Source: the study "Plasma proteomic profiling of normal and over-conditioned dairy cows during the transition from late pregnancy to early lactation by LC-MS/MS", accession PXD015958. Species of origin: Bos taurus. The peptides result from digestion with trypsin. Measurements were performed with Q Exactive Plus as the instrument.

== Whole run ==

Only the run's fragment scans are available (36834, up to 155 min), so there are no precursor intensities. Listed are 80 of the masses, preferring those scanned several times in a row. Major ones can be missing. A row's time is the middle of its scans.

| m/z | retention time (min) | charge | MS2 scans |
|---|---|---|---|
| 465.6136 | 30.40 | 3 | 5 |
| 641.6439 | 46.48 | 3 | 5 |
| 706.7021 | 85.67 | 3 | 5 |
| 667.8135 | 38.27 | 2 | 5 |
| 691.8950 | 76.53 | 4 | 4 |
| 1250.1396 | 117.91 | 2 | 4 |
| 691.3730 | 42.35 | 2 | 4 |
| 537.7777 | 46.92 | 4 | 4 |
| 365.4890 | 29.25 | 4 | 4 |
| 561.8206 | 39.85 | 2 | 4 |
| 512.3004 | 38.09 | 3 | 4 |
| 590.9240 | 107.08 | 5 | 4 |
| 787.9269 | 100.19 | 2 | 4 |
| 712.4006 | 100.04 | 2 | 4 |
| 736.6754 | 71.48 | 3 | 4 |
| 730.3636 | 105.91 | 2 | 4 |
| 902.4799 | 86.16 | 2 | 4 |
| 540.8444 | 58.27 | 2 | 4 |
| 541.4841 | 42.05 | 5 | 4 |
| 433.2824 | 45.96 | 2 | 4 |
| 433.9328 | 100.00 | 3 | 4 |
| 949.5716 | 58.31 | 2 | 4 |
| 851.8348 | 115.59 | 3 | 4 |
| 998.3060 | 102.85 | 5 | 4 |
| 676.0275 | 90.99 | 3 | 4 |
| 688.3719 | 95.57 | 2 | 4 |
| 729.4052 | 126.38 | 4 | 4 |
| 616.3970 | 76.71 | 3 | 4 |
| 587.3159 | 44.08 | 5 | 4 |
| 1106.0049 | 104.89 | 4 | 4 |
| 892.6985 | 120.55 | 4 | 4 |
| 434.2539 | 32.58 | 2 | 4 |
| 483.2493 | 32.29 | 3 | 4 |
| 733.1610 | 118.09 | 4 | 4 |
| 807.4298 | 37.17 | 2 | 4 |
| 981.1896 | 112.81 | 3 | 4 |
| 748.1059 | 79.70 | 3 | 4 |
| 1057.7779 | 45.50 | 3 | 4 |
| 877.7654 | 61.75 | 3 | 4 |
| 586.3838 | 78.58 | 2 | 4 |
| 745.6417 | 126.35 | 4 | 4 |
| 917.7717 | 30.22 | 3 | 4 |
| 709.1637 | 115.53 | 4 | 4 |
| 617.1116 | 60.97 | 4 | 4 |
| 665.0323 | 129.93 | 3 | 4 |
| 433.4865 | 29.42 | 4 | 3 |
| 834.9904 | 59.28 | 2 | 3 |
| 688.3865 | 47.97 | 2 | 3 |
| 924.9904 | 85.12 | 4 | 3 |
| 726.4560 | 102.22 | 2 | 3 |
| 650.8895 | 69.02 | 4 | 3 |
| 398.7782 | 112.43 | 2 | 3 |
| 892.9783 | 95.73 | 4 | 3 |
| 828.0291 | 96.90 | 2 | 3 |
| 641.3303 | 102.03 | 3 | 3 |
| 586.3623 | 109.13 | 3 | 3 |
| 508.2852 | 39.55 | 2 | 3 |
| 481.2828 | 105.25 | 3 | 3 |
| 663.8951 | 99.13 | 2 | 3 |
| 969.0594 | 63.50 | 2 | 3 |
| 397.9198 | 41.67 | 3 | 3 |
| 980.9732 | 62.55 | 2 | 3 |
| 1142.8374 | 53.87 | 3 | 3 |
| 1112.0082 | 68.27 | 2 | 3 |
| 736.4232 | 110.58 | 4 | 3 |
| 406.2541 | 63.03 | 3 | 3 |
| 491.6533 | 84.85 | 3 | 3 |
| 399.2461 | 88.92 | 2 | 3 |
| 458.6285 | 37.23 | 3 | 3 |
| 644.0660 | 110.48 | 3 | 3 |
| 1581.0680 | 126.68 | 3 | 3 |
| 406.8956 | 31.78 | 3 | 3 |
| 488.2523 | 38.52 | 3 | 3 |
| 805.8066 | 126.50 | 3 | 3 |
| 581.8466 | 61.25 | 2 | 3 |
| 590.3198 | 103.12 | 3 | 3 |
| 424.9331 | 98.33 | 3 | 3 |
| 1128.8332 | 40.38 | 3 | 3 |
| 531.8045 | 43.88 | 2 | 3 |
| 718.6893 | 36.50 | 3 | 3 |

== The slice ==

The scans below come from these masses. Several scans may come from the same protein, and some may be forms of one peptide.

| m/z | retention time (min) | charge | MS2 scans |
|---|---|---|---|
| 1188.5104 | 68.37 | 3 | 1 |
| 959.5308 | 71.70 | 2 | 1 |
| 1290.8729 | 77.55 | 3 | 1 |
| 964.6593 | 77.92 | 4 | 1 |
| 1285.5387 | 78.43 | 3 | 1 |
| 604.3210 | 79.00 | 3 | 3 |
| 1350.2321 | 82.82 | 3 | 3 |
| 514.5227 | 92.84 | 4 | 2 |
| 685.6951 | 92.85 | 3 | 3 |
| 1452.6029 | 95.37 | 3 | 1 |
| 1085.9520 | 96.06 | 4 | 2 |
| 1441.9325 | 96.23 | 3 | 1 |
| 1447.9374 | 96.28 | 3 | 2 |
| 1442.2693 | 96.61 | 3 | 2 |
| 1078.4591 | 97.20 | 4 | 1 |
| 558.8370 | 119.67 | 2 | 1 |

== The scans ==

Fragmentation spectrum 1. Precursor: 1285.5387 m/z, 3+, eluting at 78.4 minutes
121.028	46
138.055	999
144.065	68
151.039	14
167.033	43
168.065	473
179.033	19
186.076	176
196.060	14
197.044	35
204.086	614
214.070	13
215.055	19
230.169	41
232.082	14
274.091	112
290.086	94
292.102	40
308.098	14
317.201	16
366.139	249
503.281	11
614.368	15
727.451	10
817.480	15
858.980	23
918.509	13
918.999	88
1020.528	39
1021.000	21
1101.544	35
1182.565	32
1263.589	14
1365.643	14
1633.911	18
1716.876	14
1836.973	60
Peptide: (+229.16)-SWPAVGN(+2220.77)C(+57.02)SSAIR, probability 0.90
Protein: Hemopexin (HPX, Q3SZV7)
Ion assignments: 317.201 b1; 503.281 b2; 1101.544 b8; 138.055 oxonium HexNAc fragment; 144.065 oxonium HexNAc fragment; 168.065 oxonium HexNAc-2H2O; 186.076 oxonium HexNAc-H2O; 204.086 oxonium HexNAc; 274.091 oxonium NeuAc-H2O; 290.086 oxonium NeuGc-H2O; 292.102 oxonium NeuAc; 308.098 oxonium NeuGc; 366.139 oxonium HexHexNAc; 1182.565 Y4^2; 1263.589 Y5^2; 230.169 intact tag

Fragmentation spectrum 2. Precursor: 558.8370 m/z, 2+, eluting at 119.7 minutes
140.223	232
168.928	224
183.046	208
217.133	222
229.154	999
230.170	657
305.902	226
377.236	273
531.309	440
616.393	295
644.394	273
Peptide: (+229.16)-FPGIPFPL, probability 0.99
Protein: Hemopexin (HPX, Q3SZV7)
Ion assignments: 229.154 y2; 377.236 b1; 531.309 b3; 644.394 b4; 230.170 intact tag

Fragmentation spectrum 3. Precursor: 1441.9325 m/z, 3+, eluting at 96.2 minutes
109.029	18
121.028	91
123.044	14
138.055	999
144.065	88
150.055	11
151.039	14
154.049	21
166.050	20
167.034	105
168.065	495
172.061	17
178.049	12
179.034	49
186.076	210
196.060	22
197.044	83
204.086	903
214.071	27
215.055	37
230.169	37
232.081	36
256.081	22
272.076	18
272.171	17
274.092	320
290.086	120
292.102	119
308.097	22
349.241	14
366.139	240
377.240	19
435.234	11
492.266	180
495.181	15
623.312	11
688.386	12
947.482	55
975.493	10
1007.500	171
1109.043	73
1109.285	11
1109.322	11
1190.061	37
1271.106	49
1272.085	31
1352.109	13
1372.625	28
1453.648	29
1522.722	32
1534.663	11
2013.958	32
Peptide: (+229.16)-FDPVTGEVN(+2511.86)STYPR selected as M+1, probability 0.90
Protein: Hemopexin (HPX, Q3SZV7)
Ion assignments: 272.171 y2; 435.234 y3; 623.312 y5; 377.240 b1; 492.266 b2; 688.386 b4; 975.493 b7; 1522.722 b12-17; 349.241 a1; 138.055 oxonium HexNAc fragment; 144.065 oxonium HexNAc fragment; 168.065 oxonium HexNAc-2H2O; 186.076 oxonium HexNAc-H2O; 204.086 oxonium HexNAc; 274.092 oxonium NeuAc-H2O; 290.086 oxonium NeuGc-H2O; 292.102 oxonium NeuAc; 308.097 oxonium NeuGc; 366.139 oxonium HexHexNAc; 1007.500 Y1^2; 1109.043 Y2^2; 1190.061 Y3^2; 1352.109 Y5^2; 230.169 intact tag

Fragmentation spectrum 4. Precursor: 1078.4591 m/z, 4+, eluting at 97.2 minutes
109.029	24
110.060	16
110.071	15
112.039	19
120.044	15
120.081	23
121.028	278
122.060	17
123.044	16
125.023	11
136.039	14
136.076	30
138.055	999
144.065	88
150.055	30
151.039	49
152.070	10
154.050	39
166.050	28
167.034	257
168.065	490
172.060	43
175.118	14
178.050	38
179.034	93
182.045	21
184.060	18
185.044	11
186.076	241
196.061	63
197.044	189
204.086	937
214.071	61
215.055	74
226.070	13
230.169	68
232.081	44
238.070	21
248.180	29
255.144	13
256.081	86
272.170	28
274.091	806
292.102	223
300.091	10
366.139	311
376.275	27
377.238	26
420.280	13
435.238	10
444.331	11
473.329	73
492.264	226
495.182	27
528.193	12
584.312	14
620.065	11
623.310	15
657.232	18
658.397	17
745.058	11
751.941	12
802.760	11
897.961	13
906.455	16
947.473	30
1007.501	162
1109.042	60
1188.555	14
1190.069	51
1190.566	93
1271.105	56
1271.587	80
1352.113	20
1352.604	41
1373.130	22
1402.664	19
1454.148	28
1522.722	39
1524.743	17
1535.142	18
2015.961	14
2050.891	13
Peptide: (+229.16)-FDPVTGEVNSTYPR with an N-glycan of about 2499 Da, composition not settled, taking the precursor as the M+1 isotope peak, probability 0.90
Protein: Hemopexin (HPX, Q3SZV7)
Ion assignments: 175.118 y1; 272.170 y2; 435.238 y3; 623.310 y5; 377.238 b1; 492.264 b2; 255.144 y2-17; 1522.722 b12-17; 138.055 oxonium HexNAc fragment; 144.065 oxonium HexNAc fragment; 168.065 oxonium HexNAc-2H2O; 186.076 oxonium HexNAc-H2O; 204.086 oxonium HexNAc; 366.139 oxonium HexHexNAc; 528.193 oxonium Hex2HexNAc; 1007.501 Y1^2; 1109.042 Y2^2; 1190.069 Y3^2; 1271.105 Y4^2; 1352.113 Y5^2; 120.081 immonium F; 136.076 immonium Y; 230.169 intact tag; 1190.566 Y3^2 13C; 1352.604 Y5^2 13C

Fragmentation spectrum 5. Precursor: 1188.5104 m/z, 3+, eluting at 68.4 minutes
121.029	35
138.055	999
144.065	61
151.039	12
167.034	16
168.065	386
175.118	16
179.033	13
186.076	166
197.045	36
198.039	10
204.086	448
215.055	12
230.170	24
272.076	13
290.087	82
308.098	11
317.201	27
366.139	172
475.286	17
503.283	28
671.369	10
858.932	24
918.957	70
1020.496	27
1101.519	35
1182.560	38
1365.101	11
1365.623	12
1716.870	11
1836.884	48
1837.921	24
Peptide: (+229.16)-SWPAVGN(+1929.67)C(+57.02)SSAIR, probability 0.90
Protein: Hemopexin (HPX, Q3SZV7)
Ion assignments: 175.118 y1; 317.201 b1; 503.283 b2; 671.369 b4; 475.286 a2; 138.055 oxonium HexNAc fragment; 144.065 oxonium HexNAc fragment; 168.065 oxonium HexNAc-2H2O; 186.076 oxonium HexNAc-H2O; 204.086 oxonium HexNAc; 290.087 oxonium NeuGc-H2O; 308.098 oxonium NeuGc; 366.139 oxonium HexHexNAc; 918.957 Y1^2; 1020.496 Y2^2; 230.170 intact tag

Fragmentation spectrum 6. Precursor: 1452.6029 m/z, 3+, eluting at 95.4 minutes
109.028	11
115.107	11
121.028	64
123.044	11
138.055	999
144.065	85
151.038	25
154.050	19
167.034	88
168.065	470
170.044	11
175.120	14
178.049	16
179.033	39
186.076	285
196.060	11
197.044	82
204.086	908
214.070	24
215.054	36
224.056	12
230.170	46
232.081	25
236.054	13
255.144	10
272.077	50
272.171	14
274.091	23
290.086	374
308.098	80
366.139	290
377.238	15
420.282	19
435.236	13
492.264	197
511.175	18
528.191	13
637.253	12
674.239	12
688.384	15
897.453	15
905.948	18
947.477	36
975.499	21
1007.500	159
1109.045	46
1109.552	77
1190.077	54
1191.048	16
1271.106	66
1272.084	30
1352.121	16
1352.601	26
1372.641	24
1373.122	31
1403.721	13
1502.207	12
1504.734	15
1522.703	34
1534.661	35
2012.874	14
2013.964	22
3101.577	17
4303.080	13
Peptide: (+229.16)-FDPVTGEVN(+2543.85)STYPR selected as M+1, probability 0.90
Protein: Hemopexin (HPX, Q3SZV7)
Ion assignments: 175.120 y1; 272.171 y2; 435.236 y3; 377.238 b1; 492.264 b2; 688.384 b4; 975.499 b7; 255.144 y2-17; 138.055 oxonium HexNAc fragment; 144.065 oxonium HexNAc fragment; 168.065 oxonium HexNAc-2H2O; 186.076 oxonium HexNAc-H2O; 204.086 oxonium HexNAc; 290.086 oxonium NeuGc-H2O; 308.098 oxonium NeuGc; 366.139 oxonium HexHexNAc; 528.191 oxonium Hex2HexNAc; 1007.500 Y1^2; 1109.045 Y2^2; 1352.121 Y5^2; 230.170 intact tag; 1109.552 Y2^2 13C

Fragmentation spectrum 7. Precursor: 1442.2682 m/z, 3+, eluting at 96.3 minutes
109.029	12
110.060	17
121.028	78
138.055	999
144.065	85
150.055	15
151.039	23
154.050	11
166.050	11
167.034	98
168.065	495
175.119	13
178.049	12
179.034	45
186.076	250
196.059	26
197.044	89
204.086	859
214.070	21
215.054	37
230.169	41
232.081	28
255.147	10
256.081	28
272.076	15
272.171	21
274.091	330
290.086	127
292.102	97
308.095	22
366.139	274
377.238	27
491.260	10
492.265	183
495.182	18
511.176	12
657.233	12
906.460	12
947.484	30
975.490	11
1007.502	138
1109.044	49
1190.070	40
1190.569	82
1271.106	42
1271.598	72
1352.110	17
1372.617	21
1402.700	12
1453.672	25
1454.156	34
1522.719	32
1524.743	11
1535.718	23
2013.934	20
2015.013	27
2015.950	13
Peptide: (+229.16)-FDPVTGEVN(+2511.86)STYPR selected as M+2, probability 0.90
Protein: Hemopexin (HPX, Q3SZV7)
Ion assignments: 175.119 y1; 272.171 y2; 377.238 b1; 492.265 b2; 975.490 b7; 255.147 y2-17; 1522.719 b12-17; 138.055 oxonium HexNAc fragment; 144.065 oxonium HexNAc fragment; 168.065 oxonium HexNAc-2H2O; 186.076 oxonium HexNAc-H2O; 204.086 oxonium HexNAc; 274.091 oxonium NeuAc-H2O; 290.086 oxonium NeuGc-H2O; 292.102 oxonium NeuAc; 308.095 oxonium NeuGc; 366.139 oxonium HexHexNAc; 657.233 oxonium HexHexNAcNeuAc; 1007.502 Y1^2; 1109.044 Y2^2; 1190.070 Y3^2; 1352.110 Y5^2; 230.169 intact tag; 1190.569 Y3^2 13C

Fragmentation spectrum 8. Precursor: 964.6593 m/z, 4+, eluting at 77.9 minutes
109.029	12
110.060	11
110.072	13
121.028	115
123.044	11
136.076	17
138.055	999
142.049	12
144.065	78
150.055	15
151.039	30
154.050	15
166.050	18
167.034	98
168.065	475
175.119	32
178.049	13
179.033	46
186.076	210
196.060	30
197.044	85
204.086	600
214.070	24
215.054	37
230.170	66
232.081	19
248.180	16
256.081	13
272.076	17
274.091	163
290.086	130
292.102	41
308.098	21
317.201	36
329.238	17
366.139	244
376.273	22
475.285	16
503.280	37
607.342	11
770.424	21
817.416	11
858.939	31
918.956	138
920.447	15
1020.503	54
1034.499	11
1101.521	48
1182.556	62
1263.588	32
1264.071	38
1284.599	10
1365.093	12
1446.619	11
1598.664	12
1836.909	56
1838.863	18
Peptide: (+229.16)-SWPAVGN(+2220.77)C(+57.02)SSAIR selected as M+1, probability 0.90
Protein: Hemopexin (HPX, Q3SZV7)
Ion assignments: 175.119 y1; 1034.499 y10; 317.201 b1; 503.280 b2; 1101.521 b8; 475.285 a2; 138.055 oxonium HexNAc fragment; 144.065 oxonium HexNAc fragment; 168.065 oxonium HexNAc-2H2O; 186.076 oxonium HexNAc-H2O; 204.086 oxonium HexNAc; 274.091 oxonium NeuAc-H2O; 290.086 oxonium NeuGc-H2O; 292.102 oxonium NeuAc; 308.098 oxonium NeuGc; 366.139 oxonium HexHexNAc; 817.416 Y0^2; 918.956 Y1^2; 1020.503 Y2^2; 1182.556 Y4^2; 1836.909 Y1; 230.170 intact tag

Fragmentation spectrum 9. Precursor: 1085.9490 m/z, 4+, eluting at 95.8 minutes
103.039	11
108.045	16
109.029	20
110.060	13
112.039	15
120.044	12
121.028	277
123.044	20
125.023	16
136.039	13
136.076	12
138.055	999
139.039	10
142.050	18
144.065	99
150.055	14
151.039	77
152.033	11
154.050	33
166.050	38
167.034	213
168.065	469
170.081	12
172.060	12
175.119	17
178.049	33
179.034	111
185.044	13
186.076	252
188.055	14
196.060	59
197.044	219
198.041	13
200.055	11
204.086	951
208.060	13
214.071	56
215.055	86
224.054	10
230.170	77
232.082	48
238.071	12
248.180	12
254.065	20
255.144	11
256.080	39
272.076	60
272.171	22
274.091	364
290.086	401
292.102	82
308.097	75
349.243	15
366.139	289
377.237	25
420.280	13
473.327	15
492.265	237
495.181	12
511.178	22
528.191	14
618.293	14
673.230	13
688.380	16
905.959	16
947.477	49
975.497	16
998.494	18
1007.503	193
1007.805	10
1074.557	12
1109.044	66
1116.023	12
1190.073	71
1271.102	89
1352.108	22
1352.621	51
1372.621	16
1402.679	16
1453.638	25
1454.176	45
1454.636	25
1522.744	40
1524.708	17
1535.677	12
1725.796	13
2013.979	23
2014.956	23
Peptide: (+229.16)-FDPVTGEVN(+2527.86)STYPR selected as M+2, probability 0.90
Protein: Hemopexin (HPX, Q3SZV7)
Ion assignments: 175.119 y1; 272.171 y2; 377.237 b1; 492.265 b2; 688.380 b4; 975.497 b7; 1074.557 b8; 255.144 y2-17; 349.243 a1; 138.055 oxonium HexNAc fragment; 144.065 oxonium HexNAc fragment; 168.065 oxonium HexNAc-2H2O; 186.076 oxonium HexNAc-H2O; 204.086 oxonium HexNAc; 274.091 oxonium NeuAc-H2O; 290.086 oxonium NeuGc-H2O; 292.102 oxonium NeuAc; 308.097 oxonium NeuGc; 366.139 oxonium HexHexNAc; 528.191 oxonium Hex2HexNAc; 905.959 Y0^2; 1007.503 Y1^2; 1109.044 Y2^2; 1190.073 Y3^2; 1271.102 Y4^2; 1352.108 Y5^2; 2013.979 Y1; 136.076 immonium Y; 230.170 intact tag; 1352.621 Y5^2 13C

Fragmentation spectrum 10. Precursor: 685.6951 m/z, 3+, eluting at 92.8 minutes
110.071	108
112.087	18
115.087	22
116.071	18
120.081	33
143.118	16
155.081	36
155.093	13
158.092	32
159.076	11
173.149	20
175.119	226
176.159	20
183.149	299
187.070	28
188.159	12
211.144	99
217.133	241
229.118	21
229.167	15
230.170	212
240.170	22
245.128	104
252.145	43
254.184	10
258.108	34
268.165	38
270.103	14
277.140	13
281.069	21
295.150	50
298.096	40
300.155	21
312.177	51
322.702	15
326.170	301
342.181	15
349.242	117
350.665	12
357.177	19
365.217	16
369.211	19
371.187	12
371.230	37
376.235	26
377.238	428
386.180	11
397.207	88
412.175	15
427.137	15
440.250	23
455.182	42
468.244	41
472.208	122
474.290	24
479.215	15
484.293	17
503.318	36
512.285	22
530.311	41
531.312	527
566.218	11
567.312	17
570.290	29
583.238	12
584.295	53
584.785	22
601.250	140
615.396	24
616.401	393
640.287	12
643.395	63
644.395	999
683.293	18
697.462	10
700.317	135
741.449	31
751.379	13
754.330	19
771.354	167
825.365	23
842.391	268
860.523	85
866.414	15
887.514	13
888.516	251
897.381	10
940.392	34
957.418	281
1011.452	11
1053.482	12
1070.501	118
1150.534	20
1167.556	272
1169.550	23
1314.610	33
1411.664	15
Against scan 2, this peptide measures about 938.40 Da heavier. Shared peaks include that scan's b1, b3 and b4. Moved by the same mass: that scan's y2 to 1167.556 (y10 here).
Peptide: (+229.16)-FPGIPFPLDAAVEC(+57.02)HR, probability 0.99
Protein: Hemopexin (HPX, Q3SZV7)
Ion assignments: 175.119 y1; 312.177 y2; 472.208 y3; 601.250 y4; 700.317 y5; 350.665 y5^2; 771.354 y6; 386.180 y6^2; 842.391 y7; 957.418 y8; 479.215 y8^2; 1070.501 y9; 1167.556 y10; 1411.664 y12; 377.238 b1; 474.290 b2; 531.312 b3; 644.395 b4; 741.449 b5; 888.516 b6; 158.092 y1-17; 295.150 y2-17; 455.182 y3-17; 583.238 y4-18; 683.293 y5-17; 754.330 y6-17; 825.365 y7-17; 940.392 y8-17; 1053.482 y9-17; 1150.534 y10-17; 349.242 a1; 503.318 a3; 616.401 a4; 860.523 a6; 155.081 internal-PG; 159.076 internal-DA-28; 183.149 internal-IP-28; 187.070 internal-DA; 211.144 internal-IP; 217.133 internal-PF-28; 229.118 internal-LD; 245.128 internal-PF; 258.108 internal-DAA; 268.165 internal-PGI; 270.103 internal-C(+57.02)H-28; 298.096 internal-C(+57.02)H; 300.155 internal-LDA; 326.170 internal-PLD; 342.181 internal-PFP; 357.177 internal-DAAV; 365.217 internal-PGIP; 397.207 internal-PLDA; 427.137 internal-EC(+57.02)H; 468.244 internal-PLDAA; 512.285 internal-PGIPF; 567.312 internal-PLDAAV; 570.290 internal-PFPLD; 110.071 immonium H; 112.087 immonium R-17; 120.081 immonium F; 230.170 intact tag

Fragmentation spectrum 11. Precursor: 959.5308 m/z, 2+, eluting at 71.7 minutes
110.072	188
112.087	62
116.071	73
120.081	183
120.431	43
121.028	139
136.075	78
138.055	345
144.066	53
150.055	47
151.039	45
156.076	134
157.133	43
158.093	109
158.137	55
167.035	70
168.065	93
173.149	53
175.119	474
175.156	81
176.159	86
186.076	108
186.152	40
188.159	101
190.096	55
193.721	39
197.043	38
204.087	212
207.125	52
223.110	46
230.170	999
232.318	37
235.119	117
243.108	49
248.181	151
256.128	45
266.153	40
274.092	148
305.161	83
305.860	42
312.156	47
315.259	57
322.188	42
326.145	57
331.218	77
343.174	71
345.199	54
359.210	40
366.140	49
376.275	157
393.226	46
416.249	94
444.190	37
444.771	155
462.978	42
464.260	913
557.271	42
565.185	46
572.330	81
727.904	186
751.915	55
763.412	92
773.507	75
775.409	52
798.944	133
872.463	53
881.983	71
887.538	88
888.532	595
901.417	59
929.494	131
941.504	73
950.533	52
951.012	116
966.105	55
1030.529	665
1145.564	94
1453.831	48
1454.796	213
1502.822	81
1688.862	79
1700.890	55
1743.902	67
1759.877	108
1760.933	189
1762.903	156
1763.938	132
Peptide: (+229.16)-WK(+229.16)DAPSPVDAAFR, probability 0.99
Protein: Hemopexin (HPX, Q3SZV7)
Ion assignments: 175.119 y1; 322.188 y2; 393.226 y3; 464.260 y4; 775.409 y7; 1030.529 y10; 1145.564 y11; 1502.822 y12; 751.915 y12^2; 416.249 b1; 773.507 b2; 888.532 b3; 572.330 b6^2; 1454.796 b9; 727.904 b9^2; 763.412 b10^2; 798.944 b11^2; 872.463 b12^2; 158.093 y1-17; 305.161 y2-17; 950.533 prec-18^2; 951.012 prec-17^2; 256.128 internal-APS; 312.156 internal-PVD; 112.087 immonium R-17; 120.081 immonium F; 230.170 intact tag

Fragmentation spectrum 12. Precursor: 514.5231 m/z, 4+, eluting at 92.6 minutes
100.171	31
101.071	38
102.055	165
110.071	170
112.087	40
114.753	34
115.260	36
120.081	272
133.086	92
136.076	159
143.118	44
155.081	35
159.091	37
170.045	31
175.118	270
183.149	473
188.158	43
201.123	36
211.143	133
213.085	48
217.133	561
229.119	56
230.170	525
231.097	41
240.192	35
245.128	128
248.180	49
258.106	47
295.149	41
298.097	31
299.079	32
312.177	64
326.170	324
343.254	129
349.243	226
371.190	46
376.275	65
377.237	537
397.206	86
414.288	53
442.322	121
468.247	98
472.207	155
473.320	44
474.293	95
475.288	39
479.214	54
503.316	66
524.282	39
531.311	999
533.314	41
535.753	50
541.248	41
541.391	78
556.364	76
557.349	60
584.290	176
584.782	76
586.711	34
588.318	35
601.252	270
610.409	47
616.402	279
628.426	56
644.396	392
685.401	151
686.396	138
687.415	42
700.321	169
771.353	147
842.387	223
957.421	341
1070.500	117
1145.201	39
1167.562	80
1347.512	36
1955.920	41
The same neutral mass as scan 10, in a different charge state and at about the same time. The peaks in common include that scan's y4, y5, y6, y7, y8, y8^2, y9 and y10.
Peptide: (+229.16)-FPGIPFPLDAAVEC(+57.02)HR, probability 0.99
Protein: Hemopexin (HPX, Q3SZV7)
Ion assignments: 175.118 y1; 312.177 y2; 472.207 y3; 601.252 y4; 700.321 y5; 771.353 y6; 842.387 y7; 957.421 y8; 479.214 y8^2; 1070.500 y9; 535.753 y9^2; 1167.562 y10; 584.290 y10^2; 377.237 b1; 474.293 b2; 531.311 b3; 644.396 b4; 295.149 y2-17; 349.243 a1; 503.316 a3; 616.402 a4; 155.081 internal-PG; 183.149 internal-IP-28; 201.123 internal-LD-28; 211.143 internal-IP; 217.133 internal-PF-28; 229.119 internal-LD; 245.128 internal-PF; 258.106 internal-DAA; 298.097 internal-C(+57.02)H; 326.170 internal-PLD; 371.190 internal-LDAA; 397.206 internal-PLDA; 468.247 internal-PLDAA; 102.055 immonium E; 110.071 immonium H; 112.087 immonium R-17; 120.081 immonium F; 230.170 intact tag

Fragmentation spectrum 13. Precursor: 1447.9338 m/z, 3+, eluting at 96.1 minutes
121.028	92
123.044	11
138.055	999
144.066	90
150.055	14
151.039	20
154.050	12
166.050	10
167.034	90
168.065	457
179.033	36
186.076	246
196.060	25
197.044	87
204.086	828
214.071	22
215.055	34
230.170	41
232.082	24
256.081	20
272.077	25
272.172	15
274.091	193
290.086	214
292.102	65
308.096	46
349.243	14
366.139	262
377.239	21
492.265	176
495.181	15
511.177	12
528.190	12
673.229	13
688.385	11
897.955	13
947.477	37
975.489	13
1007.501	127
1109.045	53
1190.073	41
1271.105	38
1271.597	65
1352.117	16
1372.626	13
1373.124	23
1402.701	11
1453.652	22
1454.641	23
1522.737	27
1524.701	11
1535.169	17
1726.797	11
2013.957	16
Peptide: (+229.16)-FDPVTGEVNSTYPR carrying about 2530 Da of N-glycan of unsettled composition, taking the precursor as the M+1 isotope peak, probability 0.90
Protein: Hemopexin (HPX, Q3SZV7)
Ion assignments: 272.172 y2; 377.239 b1; 492.265 b2; 688.385 b4; 975.489 b7; 1522.737 b12-17; 349.243 a1; 138.055 oxonium HexNAc fragment; 144.066 oxonium HexNAc fragment; 168.065 oxonium HexNAc-2H2O; 186.076 oxonium HexNAc-H2O; 204.086 oxonium HexNAc; 274.091 oxonium NeuAc-H2O; 292.102 oxonium NeuAc; 366.139 oxonium HexHexNAc; 528.190 oxonium Hex2HexNAc; 1007.501 Y1^2; 1109.045 Y2^2; 1190.073 Y3^2; 1352.117 Y5^2; 230.170 intact tag

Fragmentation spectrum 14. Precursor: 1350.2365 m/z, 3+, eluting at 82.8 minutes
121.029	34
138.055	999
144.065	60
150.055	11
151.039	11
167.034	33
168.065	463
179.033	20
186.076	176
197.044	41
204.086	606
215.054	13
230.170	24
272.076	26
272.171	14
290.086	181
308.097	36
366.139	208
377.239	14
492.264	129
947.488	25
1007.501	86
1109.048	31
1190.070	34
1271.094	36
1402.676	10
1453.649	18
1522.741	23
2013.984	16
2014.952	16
Peptide: (+229.16)-FDPVTGEVN(+2236.76)STYPR selected as M+1, probability 0.90
Protein: Hemopexin (HPX, Q3SZV7)
Ion assignments: 272.171 y2; 377.239 b1; 492.264 b2; 1522.741 b12-17; 138.055 oxonium HexNAc fragment; 144.065 oxonium HexNAc fragment; 168.065 oxonium HexNAc-2H2O; 186.076 oxonium HexNAc-H2O; 204.086 oxonium HexNAc; 290.086 oxonium NeuGc-H2O; 308.097 oxonium NeuGc; 366.139 oxonium HexHexNAc; 1007.501 Y1^2; 1109.048 Y2^2; 1190.070 Y3^2; 1271.094 Y4^2; 2013.984 Y1; 230.170 intact tag

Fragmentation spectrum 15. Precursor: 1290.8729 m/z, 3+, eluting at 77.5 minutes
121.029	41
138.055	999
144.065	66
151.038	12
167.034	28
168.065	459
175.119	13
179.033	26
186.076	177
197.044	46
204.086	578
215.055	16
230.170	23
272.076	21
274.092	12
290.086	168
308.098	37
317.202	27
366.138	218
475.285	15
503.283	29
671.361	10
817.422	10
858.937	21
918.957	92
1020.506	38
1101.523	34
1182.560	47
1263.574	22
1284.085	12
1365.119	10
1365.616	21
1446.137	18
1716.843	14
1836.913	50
Peptide: (+229.16)-SWPAVGN(+2236.76)C(+57.02)SSAIR, probability 0.90
Protein: Hemopexin (HPX, Q3SZV7)
Ion assignments: 175.119 y1; 317.202 b1; 503.283 b2; 671.361 b4; 1101.523 b8; 475.285 a2; 138.055 oxonium HexNAc fragment; 144.065 oxonium HexNAc fragment; 168.065 oxonium HexNAc-2H2O; 186.076 oxonium HexNAc-H2O; 204.086 oxonium HexNAc; 290.086 oxonium NeuGc-H2O; 308.098 oxonium NeuGc; 366.138 oxonium HexHexNAc; 817.422 Y0^2; 918.957 Y1^2; 1020.506 Y2^2; 1182.560 Y4^2; 1263.574 Y5^2; 1836.913 Y1; 230.170 intact tag

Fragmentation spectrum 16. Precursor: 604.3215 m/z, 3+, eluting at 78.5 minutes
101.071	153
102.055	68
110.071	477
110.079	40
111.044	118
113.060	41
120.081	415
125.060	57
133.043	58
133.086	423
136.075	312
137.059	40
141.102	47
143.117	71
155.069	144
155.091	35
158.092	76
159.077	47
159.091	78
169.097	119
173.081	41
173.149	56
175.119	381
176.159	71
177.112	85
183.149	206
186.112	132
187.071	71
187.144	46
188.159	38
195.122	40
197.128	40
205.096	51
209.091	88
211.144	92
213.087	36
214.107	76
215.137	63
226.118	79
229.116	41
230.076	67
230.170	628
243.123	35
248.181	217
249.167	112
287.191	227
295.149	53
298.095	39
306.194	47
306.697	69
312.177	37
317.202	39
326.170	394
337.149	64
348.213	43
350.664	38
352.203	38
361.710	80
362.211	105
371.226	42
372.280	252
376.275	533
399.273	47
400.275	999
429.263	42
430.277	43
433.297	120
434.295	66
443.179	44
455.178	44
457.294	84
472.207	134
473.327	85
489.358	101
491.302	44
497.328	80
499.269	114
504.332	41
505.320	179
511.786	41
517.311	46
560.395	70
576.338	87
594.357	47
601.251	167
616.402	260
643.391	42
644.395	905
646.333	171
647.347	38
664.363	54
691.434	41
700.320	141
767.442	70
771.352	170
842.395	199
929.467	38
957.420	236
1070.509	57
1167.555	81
Relative to scan 12, the neutral mass is about 244.12 Da lighter. Shared peaks include that scan's y3, y4, y5, y6, y7, y8, y9 and y10. Shifted by that mass: that scan's b3 to 287.191 (b1 here), b4 to 400.275 (b2 here).
Peptide: (+229.16)-GIPFPLDAAVEC(+57.02)HR, probability 0.99
Protein: Hemopexin (HPX, Q3SZV7)
Ion assignments: 175.119 y1; 312.177 y2; 472.207 y3; 601.251 y4; 700.320 y5; 350.664 y5^2; 771.352 y6; 842.395 y7; 957.420 y8; 1070.509 y9; 1167.555 y10; 287.191 b1; 400.275 b2; 497.328 b3; 644.395 b4; 158.092 y1-17; 295.149 y2-17; 455.178 y3-17; 372.280 a2; 616.402 a4; 326.170 internal-PLD; 102.055 immonium E; 110.071 immonium H; 120.081 immonium F; 133.043 immonium C(cam); 230.170 intact tag

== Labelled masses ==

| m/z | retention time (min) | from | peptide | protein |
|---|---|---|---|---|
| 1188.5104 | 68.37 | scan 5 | (+229.16)-SWPAVGN(+1929.67)C(+57.02)SSAIR | HPX |
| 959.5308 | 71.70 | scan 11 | (+229.16)-WK(+229.16)DAPSPVDAAFR | HPX |
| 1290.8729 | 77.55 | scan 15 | (+229.16)-SWPAVGN(+2236.76)C(+57.02)SSAIR | HPX |
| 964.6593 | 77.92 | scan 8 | (+229.16)-SWPAVGN(+2220.77)C(+57.02)SSAIR selected as M+1 | HPX |
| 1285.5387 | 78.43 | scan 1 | (+229.16)-SWPAVGN(+2220.77)C(+57.02)SSAIR | HPX |
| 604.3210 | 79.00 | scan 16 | (+229.16)-GIPFPLDAAVEC(+57.02)HR | HPX |
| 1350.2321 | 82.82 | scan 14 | (+229.16)-FDPVTGEVN(+2236.76)STYPR selected as M+1 | HPX |
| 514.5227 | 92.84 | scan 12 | (+229.16)-FPGIPFPLDAAVEC(+57.02)HR | HPX |
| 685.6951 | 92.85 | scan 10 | (+229.16)-FPGIPFPLDAAVEC(+57.02)HR | HPX |
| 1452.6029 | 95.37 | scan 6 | (+229.16)-FDPVTGEVN(+2543.85)STYPR selected as M+1 | HPX |
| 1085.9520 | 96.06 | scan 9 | (+229.16)-FDPVTGEVN(+2527.86)STYPR selected as M+2 | HPX |
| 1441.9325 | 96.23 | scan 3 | (+229.16)-FDPVTGEVN(+2511.86)STYPR selected as M+1 | HPX |
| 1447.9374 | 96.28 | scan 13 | (+229.16)-FDPVTGEVNSTYPR carrying about 2530 Da of N-glycan of unsettled composition, taking the precursor as the M+1 isotope peak | HPX |
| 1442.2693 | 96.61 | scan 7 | (+229.16)-FDPVTGEVN(+2511.86)STYPR selected as M+2 | HPX |
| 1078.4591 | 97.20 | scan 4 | (+229.16)-FDPVTGEVNSTYPR carrying about 2499 Da of N-glycan of unsettled composition, taking the precursor as the M+1 isotope peak | HPX |
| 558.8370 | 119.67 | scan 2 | (+229.16)-FPGIPFPL | HPX |

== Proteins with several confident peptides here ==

- Scans 1, 2, 3, 4, 5, 6, 7, 8, 9, 10, 11, 12, 13, 14, 15 and 16: 6 peptides of Hemopexin (HPX, Q3SZV7). These scans cover residues 92-104, 137-152, 182-194 and 210-223 of its 459 residues.